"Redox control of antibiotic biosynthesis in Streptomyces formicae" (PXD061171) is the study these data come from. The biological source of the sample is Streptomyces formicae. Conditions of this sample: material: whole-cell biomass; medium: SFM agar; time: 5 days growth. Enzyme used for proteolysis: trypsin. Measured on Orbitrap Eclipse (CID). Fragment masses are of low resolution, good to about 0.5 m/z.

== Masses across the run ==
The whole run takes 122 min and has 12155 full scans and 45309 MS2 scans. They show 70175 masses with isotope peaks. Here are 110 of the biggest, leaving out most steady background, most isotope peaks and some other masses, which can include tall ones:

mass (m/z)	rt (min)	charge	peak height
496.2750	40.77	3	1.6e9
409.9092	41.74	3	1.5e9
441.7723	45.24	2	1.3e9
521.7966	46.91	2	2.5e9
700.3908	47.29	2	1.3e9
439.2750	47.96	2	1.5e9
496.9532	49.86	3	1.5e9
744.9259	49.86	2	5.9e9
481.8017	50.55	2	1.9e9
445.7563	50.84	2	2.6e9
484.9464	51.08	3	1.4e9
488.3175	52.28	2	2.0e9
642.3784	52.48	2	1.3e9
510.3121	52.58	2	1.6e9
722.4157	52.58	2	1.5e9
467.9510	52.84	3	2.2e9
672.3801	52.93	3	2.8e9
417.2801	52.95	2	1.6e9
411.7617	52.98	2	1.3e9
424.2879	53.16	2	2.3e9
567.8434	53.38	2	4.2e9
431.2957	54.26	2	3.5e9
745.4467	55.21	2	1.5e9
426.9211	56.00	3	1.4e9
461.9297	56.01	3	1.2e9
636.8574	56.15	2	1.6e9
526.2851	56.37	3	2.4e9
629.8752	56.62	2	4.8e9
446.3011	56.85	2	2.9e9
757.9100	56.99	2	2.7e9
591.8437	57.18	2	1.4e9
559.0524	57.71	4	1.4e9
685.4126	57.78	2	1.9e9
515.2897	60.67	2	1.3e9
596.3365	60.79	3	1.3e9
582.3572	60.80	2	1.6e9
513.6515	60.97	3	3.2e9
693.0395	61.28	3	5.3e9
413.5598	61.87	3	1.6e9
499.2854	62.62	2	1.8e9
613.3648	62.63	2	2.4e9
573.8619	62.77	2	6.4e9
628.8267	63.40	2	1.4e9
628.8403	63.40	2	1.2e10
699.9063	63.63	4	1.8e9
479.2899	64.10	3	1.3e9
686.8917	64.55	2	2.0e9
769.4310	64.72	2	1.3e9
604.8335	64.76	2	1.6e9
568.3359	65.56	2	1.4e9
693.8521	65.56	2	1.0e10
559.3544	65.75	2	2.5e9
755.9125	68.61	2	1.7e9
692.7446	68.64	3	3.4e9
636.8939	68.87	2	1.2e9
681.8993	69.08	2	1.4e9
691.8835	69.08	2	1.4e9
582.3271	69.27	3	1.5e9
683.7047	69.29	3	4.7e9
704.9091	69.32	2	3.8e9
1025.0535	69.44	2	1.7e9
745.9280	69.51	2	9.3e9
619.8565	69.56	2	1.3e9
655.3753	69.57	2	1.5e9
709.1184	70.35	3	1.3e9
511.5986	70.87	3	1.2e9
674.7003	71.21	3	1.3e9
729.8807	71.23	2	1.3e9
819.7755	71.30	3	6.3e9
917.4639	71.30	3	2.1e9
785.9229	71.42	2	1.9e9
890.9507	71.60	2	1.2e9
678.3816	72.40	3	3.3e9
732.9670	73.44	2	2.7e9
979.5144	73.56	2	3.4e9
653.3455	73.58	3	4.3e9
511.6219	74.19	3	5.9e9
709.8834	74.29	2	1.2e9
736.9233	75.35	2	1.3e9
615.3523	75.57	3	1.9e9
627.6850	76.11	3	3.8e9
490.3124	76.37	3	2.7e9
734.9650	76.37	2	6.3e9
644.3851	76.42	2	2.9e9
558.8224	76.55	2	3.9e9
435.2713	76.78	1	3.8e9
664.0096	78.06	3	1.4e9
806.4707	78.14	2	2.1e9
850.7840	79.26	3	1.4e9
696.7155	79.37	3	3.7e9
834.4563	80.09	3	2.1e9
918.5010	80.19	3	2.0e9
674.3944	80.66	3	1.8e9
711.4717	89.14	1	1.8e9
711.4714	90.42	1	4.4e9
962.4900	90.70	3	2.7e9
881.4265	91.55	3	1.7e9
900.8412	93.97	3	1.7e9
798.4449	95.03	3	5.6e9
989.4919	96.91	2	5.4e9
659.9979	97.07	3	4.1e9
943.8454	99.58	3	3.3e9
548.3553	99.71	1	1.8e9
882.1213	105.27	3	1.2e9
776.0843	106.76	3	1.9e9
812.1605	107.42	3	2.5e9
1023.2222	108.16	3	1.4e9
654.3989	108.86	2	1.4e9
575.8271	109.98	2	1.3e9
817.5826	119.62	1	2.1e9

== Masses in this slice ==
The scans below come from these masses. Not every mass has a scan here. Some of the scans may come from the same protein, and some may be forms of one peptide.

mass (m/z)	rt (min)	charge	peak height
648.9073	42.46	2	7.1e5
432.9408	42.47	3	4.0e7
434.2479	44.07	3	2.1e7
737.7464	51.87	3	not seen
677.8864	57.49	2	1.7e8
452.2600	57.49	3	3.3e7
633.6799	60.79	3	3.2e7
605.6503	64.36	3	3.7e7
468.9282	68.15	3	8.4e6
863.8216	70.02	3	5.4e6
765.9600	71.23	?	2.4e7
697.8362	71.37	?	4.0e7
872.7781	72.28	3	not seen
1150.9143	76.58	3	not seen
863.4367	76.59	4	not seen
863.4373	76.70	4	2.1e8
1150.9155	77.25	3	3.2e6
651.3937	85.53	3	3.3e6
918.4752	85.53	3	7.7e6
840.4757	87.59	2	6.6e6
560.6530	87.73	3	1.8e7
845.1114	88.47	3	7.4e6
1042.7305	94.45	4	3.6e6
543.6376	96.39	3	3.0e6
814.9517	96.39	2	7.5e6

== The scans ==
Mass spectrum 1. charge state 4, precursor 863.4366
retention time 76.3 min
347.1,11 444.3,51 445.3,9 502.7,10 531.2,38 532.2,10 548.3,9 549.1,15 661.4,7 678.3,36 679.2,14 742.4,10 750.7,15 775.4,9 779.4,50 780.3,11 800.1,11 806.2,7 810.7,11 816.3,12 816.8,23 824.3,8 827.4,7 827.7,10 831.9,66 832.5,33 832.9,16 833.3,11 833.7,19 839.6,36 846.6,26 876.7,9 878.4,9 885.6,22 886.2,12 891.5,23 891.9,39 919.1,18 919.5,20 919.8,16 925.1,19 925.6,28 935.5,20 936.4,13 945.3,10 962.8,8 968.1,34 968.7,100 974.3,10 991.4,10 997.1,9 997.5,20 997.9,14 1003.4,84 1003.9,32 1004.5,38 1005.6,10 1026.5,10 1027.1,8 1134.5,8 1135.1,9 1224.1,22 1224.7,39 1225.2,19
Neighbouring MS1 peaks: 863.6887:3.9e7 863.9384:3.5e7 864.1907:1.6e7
Peptide call: (tmtpro)-NELNAGTPEK(tmtpro)PEYSEFTGVTFSPDGR, 99%
Source protein: Secreted protein (KY5_1819c, A0A291Q5S1)
Peak annotations: 347.1 = y3; 444.3 = y4; 445.3 = y4 isotope; 531.2 = y5; 532.2 = y5 isotope; 548.3 = b2; 661.4 = b3; 678.3 = y6; 679.2 = y6 isotope; 775.4 = b4; 779.4 = y7; 780.3 = y7 isotope; 816.8 = y19+++; 831.9 = b10++; 846.6 = y15++ or b5; 878.4 = y8; 935.5 = y9; 936.4 = y9 isotope; 945.3 = b12++; 968.7 = y24+++; 1026.5 = b13++; 1134.5 = b15++; 1224.1 = y19++

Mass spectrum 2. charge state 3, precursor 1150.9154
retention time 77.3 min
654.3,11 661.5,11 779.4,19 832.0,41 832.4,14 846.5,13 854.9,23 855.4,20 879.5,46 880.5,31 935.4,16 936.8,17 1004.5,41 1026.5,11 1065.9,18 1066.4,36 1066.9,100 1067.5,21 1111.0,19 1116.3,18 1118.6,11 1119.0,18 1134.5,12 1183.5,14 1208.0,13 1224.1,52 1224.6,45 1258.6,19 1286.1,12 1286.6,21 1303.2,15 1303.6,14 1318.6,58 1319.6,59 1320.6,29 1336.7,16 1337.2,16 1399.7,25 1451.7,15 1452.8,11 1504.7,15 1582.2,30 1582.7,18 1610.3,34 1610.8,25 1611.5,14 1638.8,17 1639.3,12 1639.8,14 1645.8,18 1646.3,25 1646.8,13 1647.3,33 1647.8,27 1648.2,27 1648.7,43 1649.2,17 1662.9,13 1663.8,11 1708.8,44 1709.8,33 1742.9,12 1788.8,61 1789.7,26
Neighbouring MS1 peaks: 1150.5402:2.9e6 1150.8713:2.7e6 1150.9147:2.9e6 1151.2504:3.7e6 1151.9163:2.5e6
Same neutral mass as scan 1, at another charge. Recurring here: scan 1's b3, b10++, b13++, b15++, y7, y9 and y19++.
Peptide call: (tmtpro)-NELNAGTPEK(tmtpro)PEYSEFTGVTFSPDGR, 99%
Source protein: Secreted protein (KY5_1819c, A0A291Q5S1)
Peak annotations: 661.5 = b3; 779.4 = y7; 832.0 = b10++; 846.5 = b5 or y15++; 935.4 = y9; 1004.5 = b7; 1026.5 = b13++; 1111.0 = y17++; 1134.5 = b15++; 1183.5 = y11; 1208.0 = b16++; 1224.1 = y19++; 1258.6 = b17++; 1303.2 = y21++; 1336.7 = b19++; 1399.7 = y13; 1504.7 = b22++; 1610.3 = b24++; 1638.8 = b25++; 1662.9 = b10; 1663.8 = b10 isotope; 1742.9 = b11-NH3; 1788.8 = y16; 1789.7 = y16 isotope

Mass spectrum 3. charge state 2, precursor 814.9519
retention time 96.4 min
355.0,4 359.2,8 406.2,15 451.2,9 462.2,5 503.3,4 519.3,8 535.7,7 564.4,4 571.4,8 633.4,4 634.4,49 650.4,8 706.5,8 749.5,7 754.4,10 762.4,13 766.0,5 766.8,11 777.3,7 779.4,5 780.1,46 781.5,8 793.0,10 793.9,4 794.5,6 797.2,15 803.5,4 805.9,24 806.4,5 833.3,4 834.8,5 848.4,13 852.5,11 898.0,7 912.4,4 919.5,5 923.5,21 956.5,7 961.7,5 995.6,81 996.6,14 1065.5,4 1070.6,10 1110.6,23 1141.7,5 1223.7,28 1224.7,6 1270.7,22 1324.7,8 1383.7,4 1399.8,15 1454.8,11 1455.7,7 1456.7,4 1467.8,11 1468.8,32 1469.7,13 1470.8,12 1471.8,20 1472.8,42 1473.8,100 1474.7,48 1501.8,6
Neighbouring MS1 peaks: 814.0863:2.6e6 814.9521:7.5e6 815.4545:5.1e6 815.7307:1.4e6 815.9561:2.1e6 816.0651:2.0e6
Peptide call: (tmtpro)-TIDFAAFAEIAR, 99%
Source protein: Serine hydroxymethyltransferase (glyA, A0A291QEP3)
Peak annotations: 359.2 = y3; 406.2 = b1; 519.3 = b2; 634.4 = b3; 706.5 = y6; 777.3 = y7; 781.5 = b4; 805.9 = prec-H2O++; 848.4 = y8; 852.5 = b5; 923.5 = b6; 995.6 = y9; 996.6 = y9 isotope; 1070.6 = b7; 1110.6 = y10; 1141.7 = b8; 1223.7 = y11; 1224.7 = y11 isotope; 1270.7 = b9; 1383.7 = b10; 1454.8 = b11; 1455.7 = b11 isotope

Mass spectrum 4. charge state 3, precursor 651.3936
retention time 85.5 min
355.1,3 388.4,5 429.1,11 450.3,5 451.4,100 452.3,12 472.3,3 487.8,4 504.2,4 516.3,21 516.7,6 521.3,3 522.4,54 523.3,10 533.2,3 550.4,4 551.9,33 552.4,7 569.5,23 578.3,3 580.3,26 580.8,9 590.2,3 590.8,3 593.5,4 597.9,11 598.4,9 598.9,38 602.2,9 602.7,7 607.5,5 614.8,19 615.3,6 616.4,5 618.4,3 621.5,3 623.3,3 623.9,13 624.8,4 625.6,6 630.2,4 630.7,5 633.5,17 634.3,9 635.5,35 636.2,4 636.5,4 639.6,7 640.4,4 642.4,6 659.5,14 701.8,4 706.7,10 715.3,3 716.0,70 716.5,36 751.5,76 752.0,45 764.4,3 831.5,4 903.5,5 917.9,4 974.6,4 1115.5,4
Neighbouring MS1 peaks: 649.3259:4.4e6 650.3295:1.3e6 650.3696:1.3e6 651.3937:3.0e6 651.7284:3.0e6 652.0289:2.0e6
Peptide call: (tmtpro)-ALTALEAGAGSALAK(tmtpro), 99%
Source protein: Replication-associated recombination protein A (KY5_1289c, A0A291Q480)
Peak annotations: 451.4 = y1; 452.3 = y1 isotope; 516.3 = b8++ or y9-H2O++; 522.4 = y2; 523.3 = y2 isotope; 551.9 = b9++; 580.3 = b10++; 614.8 = b11-H2O++; 623.9 = b11++; 633.5 = a4; 635.5 = y3; 659.5 = b12++; 716.0 = b13++; 751.5 = b14++; 903.5 = b6; 974.6 = b7

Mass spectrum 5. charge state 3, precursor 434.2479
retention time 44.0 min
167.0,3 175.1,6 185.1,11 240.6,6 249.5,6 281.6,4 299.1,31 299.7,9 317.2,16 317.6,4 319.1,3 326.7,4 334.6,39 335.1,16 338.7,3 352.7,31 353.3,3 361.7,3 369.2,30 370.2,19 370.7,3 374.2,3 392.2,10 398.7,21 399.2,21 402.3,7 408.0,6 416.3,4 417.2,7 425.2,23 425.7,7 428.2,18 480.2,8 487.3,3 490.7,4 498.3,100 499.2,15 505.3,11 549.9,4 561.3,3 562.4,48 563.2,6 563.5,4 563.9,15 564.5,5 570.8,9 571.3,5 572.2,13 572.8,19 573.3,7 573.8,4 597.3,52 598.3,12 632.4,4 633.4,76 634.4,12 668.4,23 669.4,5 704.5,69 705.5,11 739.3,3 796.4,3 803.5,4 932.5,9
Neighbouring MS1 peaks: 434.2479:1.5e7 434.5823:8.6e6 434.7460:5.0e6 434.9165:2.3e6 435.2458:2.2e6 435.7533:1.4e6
Peptide call: (tmtpro)-LSGANLHER, 95%
Source protein: histidine kinase (KY5_3569, A0A291QAR9)
Peak annotations: 175.1 = y1; 317.2 = b4++; 334.6 = y5++; 374.2 = b5++; 398.7 = y7++; 428.2 = prec-H2O+++; 487.3 = b2-H2O; 505.3 = b2; 562.4 = b3; 563.2 = b3 isotope; 563.9 = b8++; 633.4 = b4; 634.4 = b4 isotope; 668.4 = y5; 669.4 = y5 isotope; 739.3 = y6; 796.4 = y7

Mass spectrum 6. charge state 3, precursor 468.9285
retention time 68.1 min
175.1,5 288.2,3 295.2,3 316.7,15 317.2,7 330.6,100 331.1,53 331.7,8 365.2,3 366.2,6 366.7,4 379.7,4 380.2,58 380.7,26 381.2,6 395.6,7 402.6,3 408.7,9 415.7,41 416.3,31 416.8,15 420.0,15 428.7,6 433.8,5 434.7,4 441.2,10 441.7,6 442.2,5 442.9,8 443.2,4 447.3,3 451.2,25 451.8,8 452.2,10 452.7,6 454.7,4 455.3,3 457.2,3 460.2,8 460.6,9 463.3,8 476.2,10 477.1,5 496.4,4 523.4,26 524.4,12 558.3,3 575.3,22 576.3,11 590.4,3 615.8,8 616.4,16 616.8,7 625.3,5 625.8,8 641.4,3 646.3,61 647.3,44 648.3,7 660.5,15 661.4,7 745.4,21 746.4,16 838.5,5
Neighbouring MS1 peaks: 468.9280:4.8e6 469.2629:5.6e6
Peptide call: (tmtpro)-FAHVAVWDR, 99%
Source protein: Histidine N-alpha-methyltransferase (egtD, A0A291QLZ0)
Peak annotations: 175.1 = y1; 288.2 = y4++; 330.6 = b3++; 380.2 = b4++; 415.7 = b5++; 476.2 = y3; 523.4 = b2; 575.3 = y4; 576.3 = y4 isotope; 615.8 = b8++; 646.3 = y5; 660.5 = b3; 661.4 = b3 isotope; 745.4 = y6

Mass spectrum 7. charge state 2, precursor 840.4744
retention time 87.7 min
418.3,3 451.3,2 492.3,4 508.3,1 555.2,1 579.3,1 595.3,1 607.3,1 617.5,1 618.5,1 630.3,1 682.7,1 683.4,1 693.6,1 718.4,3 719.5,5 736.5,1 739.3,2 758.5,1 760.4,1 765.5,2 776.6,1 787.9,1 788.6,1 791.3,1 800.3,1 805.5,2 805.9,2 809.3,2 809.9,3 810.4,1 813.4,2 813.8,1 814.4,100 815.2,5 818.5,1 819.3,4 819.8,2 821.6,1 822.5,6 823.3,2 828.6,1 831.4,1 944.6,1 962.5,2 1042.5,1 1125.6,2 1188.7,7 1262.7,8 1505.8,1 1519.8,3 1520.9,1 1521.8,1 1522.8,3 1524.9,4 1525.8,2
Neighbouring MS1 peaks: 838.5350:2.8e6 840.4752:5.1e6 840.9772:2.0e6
Peptide call: (tmtpro)-LHYLIEDAFVR, 99%
Source protein: Putative prolyl aminopeptidase (KY5_0794c, A0A291Q2I3)
Peak annotations: 418.3 = b1; 492.3 = y4; 718.4 = b3; 719.5 = y6-NH3; 1125.6 = y9; 1188.7 = b7; 1262.7 = y10

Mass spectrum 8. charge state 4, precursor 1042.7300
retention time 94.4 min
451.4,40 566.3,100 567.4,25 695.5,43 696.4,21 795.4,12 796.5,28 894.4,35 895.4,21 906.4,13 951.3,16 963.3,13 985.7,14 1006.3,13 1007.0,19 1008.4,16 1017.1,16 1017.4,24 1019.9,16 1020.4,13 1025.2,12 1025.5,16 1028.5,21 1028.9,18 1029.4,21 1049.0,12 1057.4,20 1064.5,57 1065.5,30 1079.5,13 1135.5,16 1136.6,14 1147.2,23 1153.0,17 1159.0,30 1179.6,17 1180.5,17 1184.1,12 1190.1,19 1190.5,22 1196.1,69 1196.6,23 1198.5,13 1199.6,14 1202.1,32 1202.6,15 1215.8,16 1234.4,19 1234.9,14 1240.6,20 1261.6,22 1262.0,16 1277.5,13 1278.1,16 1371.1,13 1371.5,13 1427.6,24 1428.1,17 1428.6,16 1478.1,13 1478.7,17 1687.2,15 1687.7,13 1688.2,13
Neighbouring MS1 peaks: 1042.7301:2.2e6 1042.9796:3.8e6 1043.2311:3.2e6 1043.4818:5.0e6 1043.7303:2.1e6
Peptide call: DGHVAEWVGIAGTATNC(cam)AGGSTPWGTWLTC(cam)EETEDK(tmtpro), 99%
Source protein: Secreted protein (KY5_1819c, A0A291Q5S1)
Peak annotations: 451.4 = y1; 566.3 = y2; 567.4 = y2 isotope; 695.5 = y3; 696.4 = y3 isotope; 795.4 = b7; 796.5 = y4; 894.4 = b8; 895.4 = b8 isotope; 906.4 = b18++; 951.3 = b9; 1028.5 = y14++; 1064.5 = b10; 1065.5 = b10 isotope; 1135.5 = b11; 1136.6 = b11 isotope; 1179.6 = y18++; 1196.6 = y7-H2O; 1198.5 = b24++; 1277.5 = b26++; 1371.1 = b27++; 1427.6 = b28++; 1687.2 = y29++ or b32++

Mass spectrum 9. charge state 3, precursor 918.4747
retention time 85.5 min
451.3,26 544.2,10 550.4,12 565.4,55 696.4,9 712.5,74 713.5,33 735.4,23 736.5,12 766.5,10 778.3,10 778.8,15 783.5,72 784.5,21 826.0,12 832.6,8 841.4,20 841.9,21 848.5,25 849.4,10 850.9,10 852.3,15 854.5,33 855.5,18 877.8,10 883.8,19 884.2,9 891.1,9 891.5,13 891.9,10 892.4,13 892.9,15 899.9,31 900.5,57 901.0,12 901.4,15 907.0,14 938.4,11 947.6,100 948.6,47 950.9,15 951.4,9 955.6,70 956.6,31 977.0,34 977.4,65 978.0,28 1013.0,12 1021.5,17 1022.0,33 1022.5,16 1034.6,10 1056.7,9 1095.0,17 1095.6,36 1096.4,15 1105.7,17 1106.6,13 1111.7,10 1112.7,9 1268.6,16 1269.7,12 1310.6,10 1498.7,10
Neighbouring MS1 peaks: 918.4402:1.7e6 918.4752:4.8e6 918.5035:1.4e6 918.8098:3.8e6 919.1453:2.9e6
Peptide call: (tmtpro)-DESVLVSAYDDGSGVTAAFNK(tmtpro), 99%
Source protein: Histidine N-alpha-methyltransferase (egtD, A0A291QLZ0)
Peak annotations: 451.3 = y1; 565.4 = y2; 712.5 = y3; 713.5 = y3 isotope; 735.4 = b4; 736.5 = b4 isotope; 778.3 = b12++; 783.5 = y4; 784.5 = y4 isotope; 841.4 = b14-H2O++; 848.5 = b5; 849.4 = b5 isotope; 854.5 = y5; 855.5 = y5 isotope; 891.1 = b15-H2O++; 899.9 = b15++; 947.6 = b6; 948.6 = b6 isotope; 950.9 = b16++; 955.6 = y6; 956.6 = y6 isotope; 977.0 = b17-H2O++; 1021.5 = b18++; 1034.6 = b7; 1095.0 = b19++; 1105.7 = b8; 1106.6 = b8 isotope; 1111.7 = y8; 1112.7 = y8 isotope; 1268.6 = b9; 1269.7 = b9 isotope; 1498.7 = b11

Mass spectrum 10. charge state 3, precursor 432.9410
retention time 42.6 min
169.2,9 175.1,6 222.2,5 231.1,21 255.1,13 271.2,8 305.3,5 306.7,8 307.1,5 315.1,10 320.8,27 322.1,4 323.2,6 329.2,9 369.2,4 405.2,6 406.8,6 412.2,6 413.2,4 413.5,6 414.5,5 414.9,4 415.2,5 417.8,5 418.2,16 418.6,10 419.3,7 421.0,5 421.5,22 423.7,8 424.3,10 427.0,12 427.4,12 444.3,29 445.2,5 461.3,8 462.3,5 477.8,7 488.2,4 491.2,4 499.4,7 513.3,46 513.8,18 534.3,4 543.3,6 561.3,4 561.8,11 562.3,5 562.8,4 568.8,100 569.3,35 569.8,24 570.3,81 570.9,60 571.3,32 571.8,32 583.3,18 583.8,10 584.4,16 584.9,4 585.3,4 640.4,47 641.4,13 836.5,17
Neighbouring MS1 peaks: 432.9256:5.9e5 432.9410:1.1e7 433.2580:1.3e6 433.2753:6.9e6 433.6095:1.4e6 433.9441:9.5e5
Peptide call: (tmtpro)-RPVPVTAPR, 99%
Source protein: NADH-ubiquinone oxidoreductase chain L (KY5_4718, A0A291QDZ7)
Peak annotations: 175.1 = y1; 231.1 = b1++; 255.1 = y2-NH3; 320.8 = y6++; 329.2 = b3++; 444.3 = y4; 445.2 = y4 isotope; 461.3 = b1; 477.8 = b6++; 513.3 = b7++; 543.3 = y5; 561.8 = b8++; 640.4 = y6; 641.4 = y6 isotope; 836.5 = y8

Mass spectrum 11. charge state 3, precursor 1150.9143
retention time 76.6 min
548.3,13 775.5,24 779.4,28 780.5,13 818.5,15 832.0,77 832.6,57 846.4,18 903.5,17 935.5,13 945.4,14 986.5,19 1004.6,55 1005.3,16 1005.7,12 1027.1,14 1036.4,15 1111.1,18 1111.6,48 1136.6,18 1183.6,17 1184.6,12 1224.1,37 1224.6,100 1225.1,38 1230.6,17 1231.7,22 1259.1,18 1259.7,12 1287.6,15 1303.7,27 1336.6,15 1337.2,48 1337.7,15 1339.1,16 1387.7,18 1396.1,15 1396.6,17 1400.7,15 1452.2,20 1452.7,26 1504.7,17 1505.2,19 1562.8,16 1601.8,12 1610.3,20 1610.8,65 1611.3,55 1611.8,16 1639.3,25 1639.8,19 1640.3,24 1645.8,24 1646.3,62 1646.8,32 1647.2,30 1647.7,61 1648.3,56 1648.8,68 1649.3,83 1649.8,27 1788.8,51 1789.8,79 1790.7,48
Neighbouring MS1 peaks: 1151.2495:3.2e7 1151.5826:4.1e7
The same precursor as scan 2. Shared peaks include scan 2's b22++, b24++, b25++, y7, y9, y11, y16 and y17++.
Peptide call: (tmtpro)-NELNAGTPEK(tmtpro)PEYSEFTGVTFSPDGR, 99%
Source protein: Secreted protein (KY5_1819c, A0A291Q5S1)
Peak annotations: 548.3 = b2; 775.5 = b4; 779.4 = y7; 780.5 = y7 isotope; 818.5 = a5; 832.0 = b10++; 846.4 = b5 or y15++; 903.5 = b6; 935.5 = y9; 945.4 = b12++; 986.5 = b7-H2O; 1004.6 = b7; 1036.4 = y10; 1111.1 = y17++; 1183.6 = y11; 1184.6 = y11 isotope; 1224.6 = y19++; 1230.6 = b9; 1259.1 = b17++; 1287.6 = b18++; 1337.2 = b19++; 1339.1 = y22++; 1396.1 = y23++; 1504.7 = b22++; 1562.8 = y14; 1610.8 = b24++; 1639.3 = b25++; 1788.8 = y16

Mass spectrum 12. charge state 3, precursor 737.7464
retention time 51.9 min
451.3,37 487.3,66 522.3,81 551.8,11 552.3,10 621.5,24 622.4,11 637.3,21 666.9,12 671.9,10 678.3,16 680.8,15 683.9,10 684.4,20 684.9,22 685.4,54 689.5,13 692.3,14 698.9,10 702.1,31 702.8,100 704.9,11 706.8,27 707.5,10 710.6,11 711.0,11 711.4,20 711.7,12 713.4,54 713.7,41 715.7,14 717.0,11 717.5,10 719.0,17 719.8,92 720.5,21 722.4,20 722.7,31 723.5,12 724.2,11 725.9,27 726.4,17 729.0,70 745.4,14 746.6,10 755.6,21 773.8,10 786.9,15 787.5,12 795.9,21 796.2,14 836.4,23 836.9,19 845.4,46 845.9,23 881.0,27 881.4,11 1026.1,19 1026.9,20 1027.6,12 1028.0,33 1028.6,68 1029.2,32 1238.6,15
Peptide call: (tmtpro)-RGIAVGDEGNSETVAK(tmtpro), 99%
Source protein: K(+)-insensitive pyrophosphate-energized proton pump (hppA, A0A291QC56)
Peak annotations: 451.3 = y1; 487.3 = b7++; 522.3 = y2; 551.8 = b8++; 621.5 = y3; 622.4 = y3 isotope; 637.3 = b10++; 680.8 = b11++; 722.7 = y4; 745.4 = b12++; 755.6 = y12++; 795.9 = b13++; 845.4 = b14++; 881.0 = b15++; 1238.6 = y9

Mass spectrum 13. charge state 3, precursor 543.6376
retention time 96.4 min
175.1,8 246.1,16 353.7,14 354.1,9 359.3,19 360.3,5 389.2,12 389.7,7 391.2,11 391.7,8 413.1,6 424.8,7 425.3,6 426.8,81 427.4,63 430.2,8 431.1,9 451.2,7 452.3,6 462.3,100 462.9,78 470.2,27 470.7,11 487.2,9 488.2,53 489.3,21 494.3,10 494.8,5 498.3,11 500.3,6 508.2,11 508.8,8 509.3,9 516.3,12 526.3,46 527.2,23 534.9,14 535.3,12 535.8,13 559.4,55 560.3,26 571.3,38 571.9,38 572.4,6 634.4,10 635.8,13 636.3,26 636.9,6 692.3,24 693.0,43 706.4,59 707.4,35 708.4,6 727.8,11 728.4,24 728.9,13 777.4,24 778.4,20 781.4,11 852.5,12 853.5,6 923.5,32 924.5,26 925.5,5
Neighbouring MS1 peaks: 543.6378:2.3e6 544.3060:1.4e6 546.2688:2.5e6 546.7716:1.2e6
Same neutral mass as scan 3, in a different charge state and at about the same time. Recurring here: scan 3's b3, b4, b5, b6, y3, y6 and y7.
Peptide call: (tmtpro)-TIDFAAFAEIAR, 99%
Source protein: Serine hydroxymethyltransferase (glyA, A0A291QEP3)
Peak annotations: 175.1 = y1; 246.1 = y2; 353.7 = y6++; 359.3 = y3; 360.3 = y3 isotope; 389.2 = y7++; 424.8 = y8++; 426.8 = b5++; 462.3 = b6++; 470.2 = y4-H2O; 488.2 = y4; 489.3 = y4 isotope; 498.3 = y9++; 559.4 = y5; 560.3 = y5 isotope; 571.3 = b8++; 634.4 = b3; 636.3 = b9++; 692.3 = b10++; 706.4 = y6; 707.4 = y6 isotope; 727.8 = b11++; 777.4 = y7; 781.4 = b4; 852.5 = b5; 853.5 = b5 isotope; 923.5 = b6

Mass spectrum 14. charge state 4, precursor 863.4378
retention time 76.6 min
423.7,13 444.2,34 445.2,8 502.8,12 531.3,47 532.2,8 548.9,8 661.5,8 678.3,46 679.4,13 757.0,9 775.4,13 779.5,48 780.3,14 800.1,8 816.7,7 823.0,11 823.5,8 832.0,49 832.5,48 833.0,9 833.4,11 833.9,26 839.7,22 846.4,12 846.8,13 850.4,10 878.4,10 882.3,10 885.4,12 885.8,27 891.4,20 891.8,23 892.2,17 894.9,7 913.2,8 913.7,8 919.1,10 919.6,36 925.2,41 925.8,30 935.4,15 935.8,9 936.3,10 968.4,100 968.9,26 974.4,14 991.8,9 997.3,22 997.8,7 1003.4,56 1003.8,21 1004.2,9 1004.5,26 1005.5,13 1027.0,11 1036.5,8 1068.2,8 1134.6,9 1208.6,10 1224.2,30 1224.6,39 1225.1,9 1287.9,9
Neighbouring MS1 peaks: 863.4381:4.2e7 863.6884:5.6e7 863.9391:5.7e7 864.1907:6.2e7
The same neutral mass as scan 11, in a different charge state and at about the same time. Shared peaks include that scan's b4, b10++, y7, y9, y10 and y19++.
Peptide call: (tmtpro)-NELNAGTPEK(tmtpro)PEYSEFTGVTFSPDGR, 99%
Source protein: Secreted protein (KY5_1819c, A0A291Q5S1)
Peak annotations: 444.2 = y4; 445.2 = y4 isotope; 531.3 = y5; 532.2 = y5 isotope; 661.5 = b3; 678.3 = y6; 679.4 = y6 isotope; 775.4 = b4; 779.5 = y7; 780.3 = y7 isotope; 816.7 = y19+++; 832.0 = b10++; 846.4 = y15++ or b5; 850.4 = y20+++; 878.4 = y8; 885.4 = b6-H2O; 894.9 = y16++; 935.4 = y9; 1027.0 = b13++; 1036.5 = y10; 1134.6 = b15++; 1208.6 = b16++; 1224.6 = y19++

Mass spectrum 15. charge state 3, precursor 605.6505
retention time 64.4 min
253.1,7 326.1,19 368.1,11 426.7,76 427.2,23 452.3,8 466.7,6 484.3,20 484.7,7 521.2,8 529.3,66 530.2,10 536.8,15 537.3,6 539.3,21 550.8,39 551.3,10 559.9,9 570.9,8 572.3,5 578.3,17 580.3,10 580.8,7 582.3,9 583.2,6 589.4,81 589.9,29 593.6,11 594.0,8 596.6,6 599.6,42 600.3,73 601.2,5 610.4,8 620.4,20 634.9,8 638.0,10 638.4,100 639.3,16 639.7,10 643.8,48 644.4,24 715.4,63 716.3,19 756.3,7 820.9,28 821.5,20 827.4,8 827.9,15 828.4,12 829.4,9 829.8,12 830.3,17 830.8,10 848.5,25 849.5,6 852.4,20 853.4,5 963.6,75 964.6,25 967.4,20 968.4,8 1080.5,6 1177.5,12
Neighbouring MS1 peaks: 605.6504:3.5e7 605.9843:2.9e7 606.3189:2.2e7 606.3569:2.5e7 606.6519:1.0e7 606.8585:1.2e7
Peptide call: (tmtpro)-FSVPLDHDAPAGER, 99%
Source protein: Putative prolyl aminopeptidase (KY5_0794c, A0A291Q2I3)
Peak annotations: 426.7 = y8++; 452.3 = b1; 484.3 = y9++; 521.2 = b2-H2O; 529.3 = y5; 530.2 = y5 isotope; 539.3 = b2; 550.8 = b7++; 580.3 = y11-H2O++; 582.3 = y6-H2O; 589.4 = y11++; 599.6 = prec-H2O+++; 600.3 = y6; 601.2 = y6 isotope; 610.4 = a3; 620.4 = b3-H2O; 634.9 = b9-H2O++; 638.4 = b3; 639.3 = b3 isotope; 643.8 = b9++; 715.4 = y7; 716.3 = y7 isotope; 756.3 = b12++; 820.9 = b13++; 848.5 = b5; 849.5 = b5 isotope; 852.4 = y8; 853.4 = y8 isotope; 963.6 = b6; 964.6 = b6 isotope; 967.4 = y9; 968.4 = y9 isotope; 1080.5 = y10; 1177.5 = y11

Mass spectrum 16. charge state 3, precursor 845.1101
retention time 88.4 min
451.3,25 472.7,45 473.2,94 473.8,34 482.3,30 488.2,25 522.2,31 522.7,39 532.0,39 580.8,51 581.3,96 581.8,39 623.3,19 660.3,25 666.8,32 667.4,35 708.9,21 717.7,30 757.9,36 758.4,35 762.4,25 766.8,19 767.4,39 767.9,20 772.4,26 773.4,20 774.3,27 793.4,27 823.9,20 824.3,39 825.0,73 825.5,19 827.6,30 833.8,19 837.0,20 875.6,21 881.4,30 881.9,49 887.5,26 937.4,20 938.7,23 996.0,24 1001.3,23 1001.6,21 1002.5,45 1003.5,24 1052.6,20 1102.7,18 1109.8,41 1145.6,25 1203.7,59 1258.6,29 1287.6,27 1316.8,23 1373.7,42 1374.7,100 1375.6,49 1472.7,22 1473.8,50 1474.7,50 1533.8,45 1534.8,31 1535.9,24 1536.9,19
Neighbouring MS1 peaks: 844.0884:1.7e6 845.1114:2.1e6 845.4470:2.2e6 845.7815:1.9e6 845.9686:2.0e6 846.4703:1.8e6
Peptide call: (tmtpro)-YAHGGATVVGDTVDLLDLDAAR, 90%
Source protein: L-fuco-beta-pyranose dehydrogenase (KY5_0904c, A0A291Q2T6)
Peak annotations: 580.8 = b9++; 660.3 = y6; 666.8 = b11++; 717.7 = b12++; 762.4 = a5; 767.4 = b13++; 772.4 = b5-H2O; 824.3 = b14++; 837.0 = y16++; 881.4 = b15++; 937.4 = b16++; 1001.3 = y9; 1316.8 = y12; 1373.7 = y13; 1472.7 = y14

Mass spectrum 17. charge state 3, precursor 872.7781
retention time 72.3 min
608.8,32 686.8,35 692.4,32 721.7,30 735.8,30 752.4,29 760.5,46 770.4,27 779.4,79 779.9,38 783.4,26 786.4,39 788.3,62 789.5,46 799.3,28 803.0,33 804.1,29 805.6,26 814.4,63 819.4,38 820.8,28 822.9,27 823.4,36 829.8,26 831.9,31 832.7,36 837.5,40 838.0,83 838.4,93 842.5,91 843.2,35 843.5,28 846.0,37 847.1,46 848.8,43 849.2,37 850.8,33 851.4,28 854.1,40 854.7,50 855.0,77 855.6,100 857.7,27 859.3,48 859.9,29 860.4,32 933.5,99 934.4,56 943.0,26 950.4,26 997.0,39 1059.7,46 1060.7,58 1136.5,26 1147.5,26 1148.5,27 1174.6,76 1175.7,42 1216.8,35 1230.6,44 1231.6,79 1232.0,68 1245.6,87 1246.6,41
Peptide call: (tmtpro)-AIDDVDLTSHADSLAGNLSGGQR, 90%
Source protein: Putative ABC transporter ATP-binding protein (KY5_4521, A0A291QCW2)
Peak annotations: 735.8 = y15++; 770.4 = y8-H2O or b12-H2O++; 779.4 = b12++; 788.3 = y8; 822.9 = b13++; 842.5 = y17++; 859.3 = y9; 933.5 = b6; 934.4 = b6 isotope; 1059.7 = y11; 1147.5 = b8; 1148.5 = b21-H2O++; 1174.6 = y12; 1175.7 = y12 isotope; 1245.6 = y13; 1246.6 = y13 isotope

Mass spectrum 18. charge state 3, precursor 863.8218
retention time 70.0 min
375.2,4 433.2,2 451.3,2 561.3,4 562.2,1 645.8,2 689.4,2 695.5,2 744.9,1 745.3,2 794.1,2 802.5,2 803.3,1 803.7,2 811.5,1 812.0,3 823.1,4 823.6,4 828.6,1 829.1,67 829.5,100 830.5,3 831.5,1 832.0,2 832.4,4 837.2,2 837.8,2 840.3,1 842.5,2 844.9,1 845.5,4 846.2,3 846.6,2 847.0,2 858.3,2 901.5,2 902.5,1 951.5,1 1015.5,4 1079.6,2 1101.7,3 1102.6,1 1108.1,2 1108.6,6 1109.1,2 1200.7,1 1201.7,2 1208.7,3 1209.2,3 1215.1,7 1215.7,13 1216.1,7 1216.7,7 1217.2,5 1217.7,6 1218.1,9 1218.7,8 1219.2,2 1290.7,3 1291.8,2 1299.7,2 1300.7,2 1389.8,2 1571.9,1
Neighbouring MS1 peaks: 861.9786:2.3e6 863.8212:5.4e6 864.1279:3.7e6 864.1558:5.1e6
Peptide call: (tmtpro)-QQQLVAEVVK(tmtpro)PAEADAER, 90%
Source protein: Inner membrane protein YqiK (KY5_3914, A0A291QBC8)
Peak annotations: 375.2 = y3; 689.4 = b3; 802.5 = b4; 803.3 = b4 isotope; 858.3 = y8; 901.5 = b5; 902.5 = b5 isotope; 1101.7 = b7; 1102.6 = b7 isotope; 1108.6 = b15++; 1290.7 = y9; 1291.8 = y9 isotope; 1299.7 = b9

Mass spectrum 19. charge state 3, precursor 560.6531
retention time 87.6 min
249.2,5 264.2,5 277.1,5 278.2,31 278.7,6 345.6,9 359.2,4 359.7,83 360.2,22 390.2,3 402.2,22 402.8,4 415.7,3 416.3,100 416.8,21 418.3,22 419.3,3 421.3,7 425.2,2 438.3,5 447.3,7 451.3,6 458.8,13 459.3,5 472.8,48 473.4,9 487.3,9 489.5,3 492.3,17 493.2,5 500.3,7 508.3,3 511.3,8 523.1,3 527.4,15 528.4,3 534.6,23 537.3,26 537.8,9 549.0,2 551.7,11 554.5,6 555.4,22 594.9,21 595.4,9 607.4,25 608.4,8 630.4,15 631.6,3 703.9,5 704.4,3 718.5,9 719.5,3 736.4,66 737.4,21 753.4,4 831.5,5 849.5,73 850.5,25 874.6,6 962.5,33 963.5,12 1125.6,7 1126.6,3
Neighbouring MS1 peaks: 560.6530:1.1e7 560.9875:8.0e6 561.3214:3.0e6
The same neutral mass as scan 7, at another charge and at about the same time. Shared peaks include that scan's b1, b3, y4 and y9.
Peptide call: (tmtpro)-LHYLIEDAFVR, 99%
Source protein: Putative prolyl aminopeptidase (KY5_0794c, A0A291Q2I3)
Peak annotations: 278.2 = b2++; 359.7 = b3++ or y6-H2O++; 390.2 = a1; 416.3 = b4++; 418.3 = b1; 419.3 = b1 isotope; 421.3 = y3; 425.2 = y7++; 472.8 = b5++; 492.3 = y4; 493.2 = y4 isotope; 527.4 = a2; 537.3 = b6++ or b2-H2O; 555.4 = b2; 594.9 = b7++; 607.4 = y5; 608.4 = y5 isotope; 630.4 = b8++; 703.9 = b9++; 718.5 = b3; 719.5 = b3 isotope; 736.4 = y6; 737.4 = y6 isotope; 753.4 = b10++; 831.5 = b4; 849.5 = y7; 850.5 = y7 isotope; 962.5 = y8; 963.5 = y8 isotope; 1125.6 = y9; 1126.6 = y9 isotope

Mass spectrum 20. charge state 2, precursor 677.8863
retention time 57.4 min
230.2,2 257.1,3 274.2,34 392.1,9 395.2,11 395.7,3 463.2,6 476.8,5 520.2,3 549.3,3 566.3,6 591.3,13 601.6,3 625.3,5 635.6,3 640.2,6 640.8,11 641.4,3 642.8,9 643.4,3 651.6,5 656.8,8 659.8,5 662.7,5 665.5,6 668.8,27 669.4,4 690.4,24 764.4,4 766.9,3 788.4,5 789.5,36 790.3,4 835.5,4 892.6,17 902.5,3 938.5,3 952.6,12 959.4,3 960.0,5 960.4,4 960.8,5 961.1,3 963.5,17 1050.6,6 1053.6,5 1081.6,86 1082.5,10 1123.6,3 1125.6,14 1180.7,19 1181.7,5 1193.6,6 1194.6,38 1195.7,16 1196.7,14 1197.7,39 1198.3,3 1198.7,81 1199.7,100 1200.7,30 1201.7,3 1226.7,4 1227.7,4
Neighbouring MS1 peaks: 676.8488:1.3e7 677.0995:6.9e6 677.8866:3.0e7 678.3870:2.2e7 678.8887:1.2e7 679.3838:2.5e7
Peptide call: (tmtpro)-SAGAVVYEVR, 99%
Source protein: K(+)-insensitive pyrophosphate-energized proton pump (hppA, A0A291QC56)
Peak annotations: 257.1 = y2-NH3; 274.2 = y2; 392.1 = b1; 463.2 = b2; 520.2 = b3; 549.3 = y4-NH3; 566.3 = y4; 591.3 = b4; 665.5 = y5; 668.8 = prec-H2O++; 690.4 = b5; 764.4 = y6; 789.5 = b6; 790.3 = b6 isotope; 835.5 = y7; 892.6 = y8; 952.6 = b7; 963.5 = y9; 1053.6 = a8; 1081.6 = b8; 1082.5 = b8 isotope; 1180.7 = b9; 1181.7 = b9 isotope

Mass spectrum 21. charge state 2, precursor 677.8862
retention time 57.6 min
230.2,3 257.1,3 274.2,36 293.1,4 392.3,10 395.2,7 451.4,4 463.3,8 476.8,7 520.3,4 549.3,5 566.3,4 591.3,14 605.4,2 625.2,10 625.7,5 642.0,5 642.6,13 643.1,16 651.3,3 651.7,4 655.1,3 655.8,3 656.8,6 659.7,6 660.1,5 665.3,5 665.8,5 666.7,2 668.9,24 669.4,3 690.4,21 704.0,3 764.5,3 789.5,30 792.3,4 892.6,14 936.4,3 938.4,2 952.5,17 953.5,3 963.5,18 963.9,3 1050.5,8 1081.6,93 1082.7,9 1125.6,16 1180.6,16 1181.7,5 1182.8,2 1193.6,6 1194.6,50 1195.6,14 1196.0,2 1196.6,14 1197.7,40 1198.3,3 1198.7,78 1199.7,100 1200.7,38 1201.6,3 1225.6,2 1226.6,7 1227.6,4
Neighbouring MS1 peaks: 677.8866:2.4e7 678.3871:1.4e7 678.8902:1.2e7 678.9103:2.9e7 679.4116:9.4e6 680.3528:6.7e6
The same precursor as scan 20 and at about the same time. Recurring here: scan 20's b8, b9, y2, y4, y5, y6, y8 and y9.
Peptide call: (tmtpro)-SAGAVVYEVR, 99%
Source protein: K(+)-insensitive pyrophosphate-energized proton pump (hppA, A0A291QC56)
Peak annotations: 257.1 = y2-NH3; 274.2 = y2; 392.3 = b1; 463.3 = b2; 520.3 = b3; 549.3 = y4-NH3; 566.3 = y4; 591.3 = b4; 665.3 = y5; 668.9 = prec-H2O++; 690.4 = b5; 764.5 = y6; 789.5 = b6; 892.6 = y8; 952.5 = b7; 953.5 = b7 isotope; 963.5 = y9; 1081.6 = b8; 1082.7 = b8 isotope; 1180.6 = b9; 1181.7 = b9 isotope

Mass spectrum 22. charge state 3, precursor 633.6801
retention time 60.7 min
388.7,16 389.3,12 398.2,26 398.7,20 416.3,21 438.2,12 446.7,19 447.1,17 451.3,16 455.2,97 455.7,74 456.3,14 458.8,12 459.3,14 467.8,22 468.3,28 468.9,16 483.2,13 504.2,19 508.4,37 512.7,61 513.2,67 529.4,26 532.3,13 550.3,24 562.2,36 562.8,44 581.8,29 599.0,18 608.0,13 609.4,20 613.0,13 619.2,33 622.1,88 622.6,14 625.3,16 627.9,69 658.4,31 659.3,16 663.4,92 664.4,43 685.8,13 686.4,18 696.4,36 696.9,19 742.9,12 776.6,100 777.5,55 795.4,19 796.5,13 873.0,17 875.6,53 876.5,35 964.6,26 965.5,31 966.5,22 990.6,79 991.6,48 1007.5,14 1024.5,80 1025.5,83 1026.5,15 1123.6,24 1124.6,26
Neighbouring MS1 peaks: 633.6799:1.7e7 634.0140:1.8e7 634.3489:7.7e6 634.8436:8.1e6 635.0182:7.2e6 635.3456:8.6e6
Peptide call: (tmtpro)-GSTLLVN(deam)NHELSGPR, 90%; or (tmtpro)-GSTLLVNN(deam)HELSGPR, 10%
The peaks do not settle the modification site.
Source protein: Secreted protein (KY5_1819c, A0A291Q5S1)
Peak annotations (first sequence): 398.2 = y7++ or y4-H2O; 416.3 = y4; 455.2 = y8++; 512.7 = y9++; 529.4 = y5; 532.3 = b3-H2O; 550.3 = b3; 562.8 = y10++; 619.2 = y11++; 627.9 = prec-H2O+++; 658.4 = y6; 659.3 = y6 isotope; 663.4 = b4; 664.4 = b4 isotope; 686.4 = b10++; 776.6 = b5; 777.5 = b5 isotope; 795.4 = y7; 875.6 = b6; 876.5 = b6 isotope; 990.6 = b7; 991.6 = b7 isotope; 1007.5 = y9-NH3; 1024.5 = y9; 1123.6 = y10

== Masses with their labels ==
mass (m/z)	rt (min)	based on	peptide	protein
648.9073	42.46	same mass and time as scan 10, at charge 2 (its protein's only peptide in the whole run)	(tmtpro)-RPVPVTAPR	NADH-ubiquinone oxidoreductase chain L (A0A291QDZ7) (rests on one peptide)
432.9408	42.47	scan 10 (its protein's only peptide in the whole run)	(tmtpro)-RPVPVTAPR	NADH-ubiquinone oxidoreductase chain L (A0A291QDZ7) (rests on one peptide)
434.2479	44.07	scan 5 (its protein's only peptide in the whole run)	(tmtpro)-LSGANLHER	histidine kinase (A0A291QAR9) (rests on one peptide)
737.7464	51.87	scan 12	(tmtpro)-RGIAVGDEGNSETVAK(tmtpro)	hppA
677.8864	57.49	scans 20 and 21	(tmtpro)-SAGAVVYEVR	hppA
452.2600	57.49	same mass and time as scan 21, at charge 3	(tmtpro)-SAGAVVYEVR	hppA
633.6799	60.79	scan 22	(tmtpro)-GSTLLVN(deam)NHELSGPR (site uncertain)	Secreted protein (A0A291Q5S1)
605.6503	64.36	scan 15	(tmtpro)-FSVPLDHDAPAGER	Putative prolyl aminopeptidase (A0A291Q2I3)
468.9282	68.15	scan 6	(tmtpro)-FAHVAVWDR	egtD
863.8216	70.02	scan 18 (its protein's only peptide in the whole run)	(tmtpro)-QQQLVAEVVK(tmtpro)PAEADAER	Inner membrane protein YqiK (A0A291QBC8) (rests on one peptide)
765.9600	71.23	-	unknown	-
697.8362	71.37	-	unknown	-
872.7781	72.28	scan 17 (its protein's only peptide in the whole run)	(tmtpro)-AIDDVDLTSHADSLAGNLSGGQR	Putative ABC transporter ATP-binding protein (A0A291QCW2) (rests on one peptide)
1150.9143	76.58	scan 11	(tmtpro)-NELNAGTPEK(tmtpro)PEYSEFTGVTFSPDGR	Secreted protein (A0A291Q5S1)
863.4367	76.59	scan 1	(tmtpro)-NELNAGTPEK(tmtpro)PEYSEFTGVTFSPDGR	Secreted protein (A0A291Q5S1)
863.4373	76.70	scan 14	(tmtpro)-NELNAGTPEK(tmtpro)PEYSEFTGVTFSPDGR	Secreted protein (A0A291Q5S1)
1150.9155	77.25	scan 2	(tmtpro)-NELNAGTPEK(tmtpro)PEYSEFTGVTFSPDGR	Secreted protein (A0A291Q5S1)
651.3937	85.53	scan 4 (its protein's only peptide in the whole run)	(tmtpro)-ALTALEAGAGSALAK(tmtpro)	Replication-associated recombination protein A (A0A291Q480) (rests on one peptide)
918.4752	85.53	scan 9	(tmtpro)-DESVLVSAYDDGSGVTAAFNK(tmtpro)	egtD
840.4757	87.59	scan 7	(tmtpro)-LHYLIEDAFVR	Putative prolyl aminopeptidase (A0A291Q2I3)
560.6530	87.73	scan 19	(tmtpro)-LHYLIEDAFVR	Putative prolyl aminopeptidase (A0A291Q2I3)
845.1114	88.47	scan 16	(tmtpro)-YAHGGATVVGDTVDLLDLDAAR	L-fuco-beta-pyranose dehydrogenase (A0A291Q2T6)
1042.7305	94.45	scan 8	DGHVAEWVGIAGTATNC(cam)AGGSTPWGTWLTC(cam)EETEDK(tmtpro)	Secreted protein (A0A291Q5S1)
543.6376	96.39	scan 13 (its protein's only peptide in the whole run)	(tmtpro)-TIDFAAFAEIAR	glyA (rests on one peptide)
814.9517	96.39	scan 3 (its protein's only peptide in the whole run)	(tmtpro)-TIDFAAFAEIAR	glyA (rests on one peptide)

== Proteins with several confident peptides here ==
- Scans 1, 2, 8, 11, 14 and 22: 3 peptides of Secreted protein (KY5_1819c, A0A291Q5S1). These scans cover residues 110-124, 155-190 and 435-460 of its 484 residues.
- Scans 6 and 9: 2 peptides of Histidine N-alpha-methyltransferase (egtD, A0A291QLZ0). These scans cover residues 196-216 and 235-243 of its 320 residues.
- Scans 7, 15 and 19: 2 peptides of Putative prolyl aminopeptidase (KY5_0794c, A0A291Q2I3). These scans cover residues 17-30 and 247-257 of its 433 residues.
- Scans 12, 20 and 21: 2 peptides of K(+)-insensitive pyrophosphate-energized proton pump (hppA, A0A291QC56). These scans cover residues 593-602 and 777-792 of its 800 residues.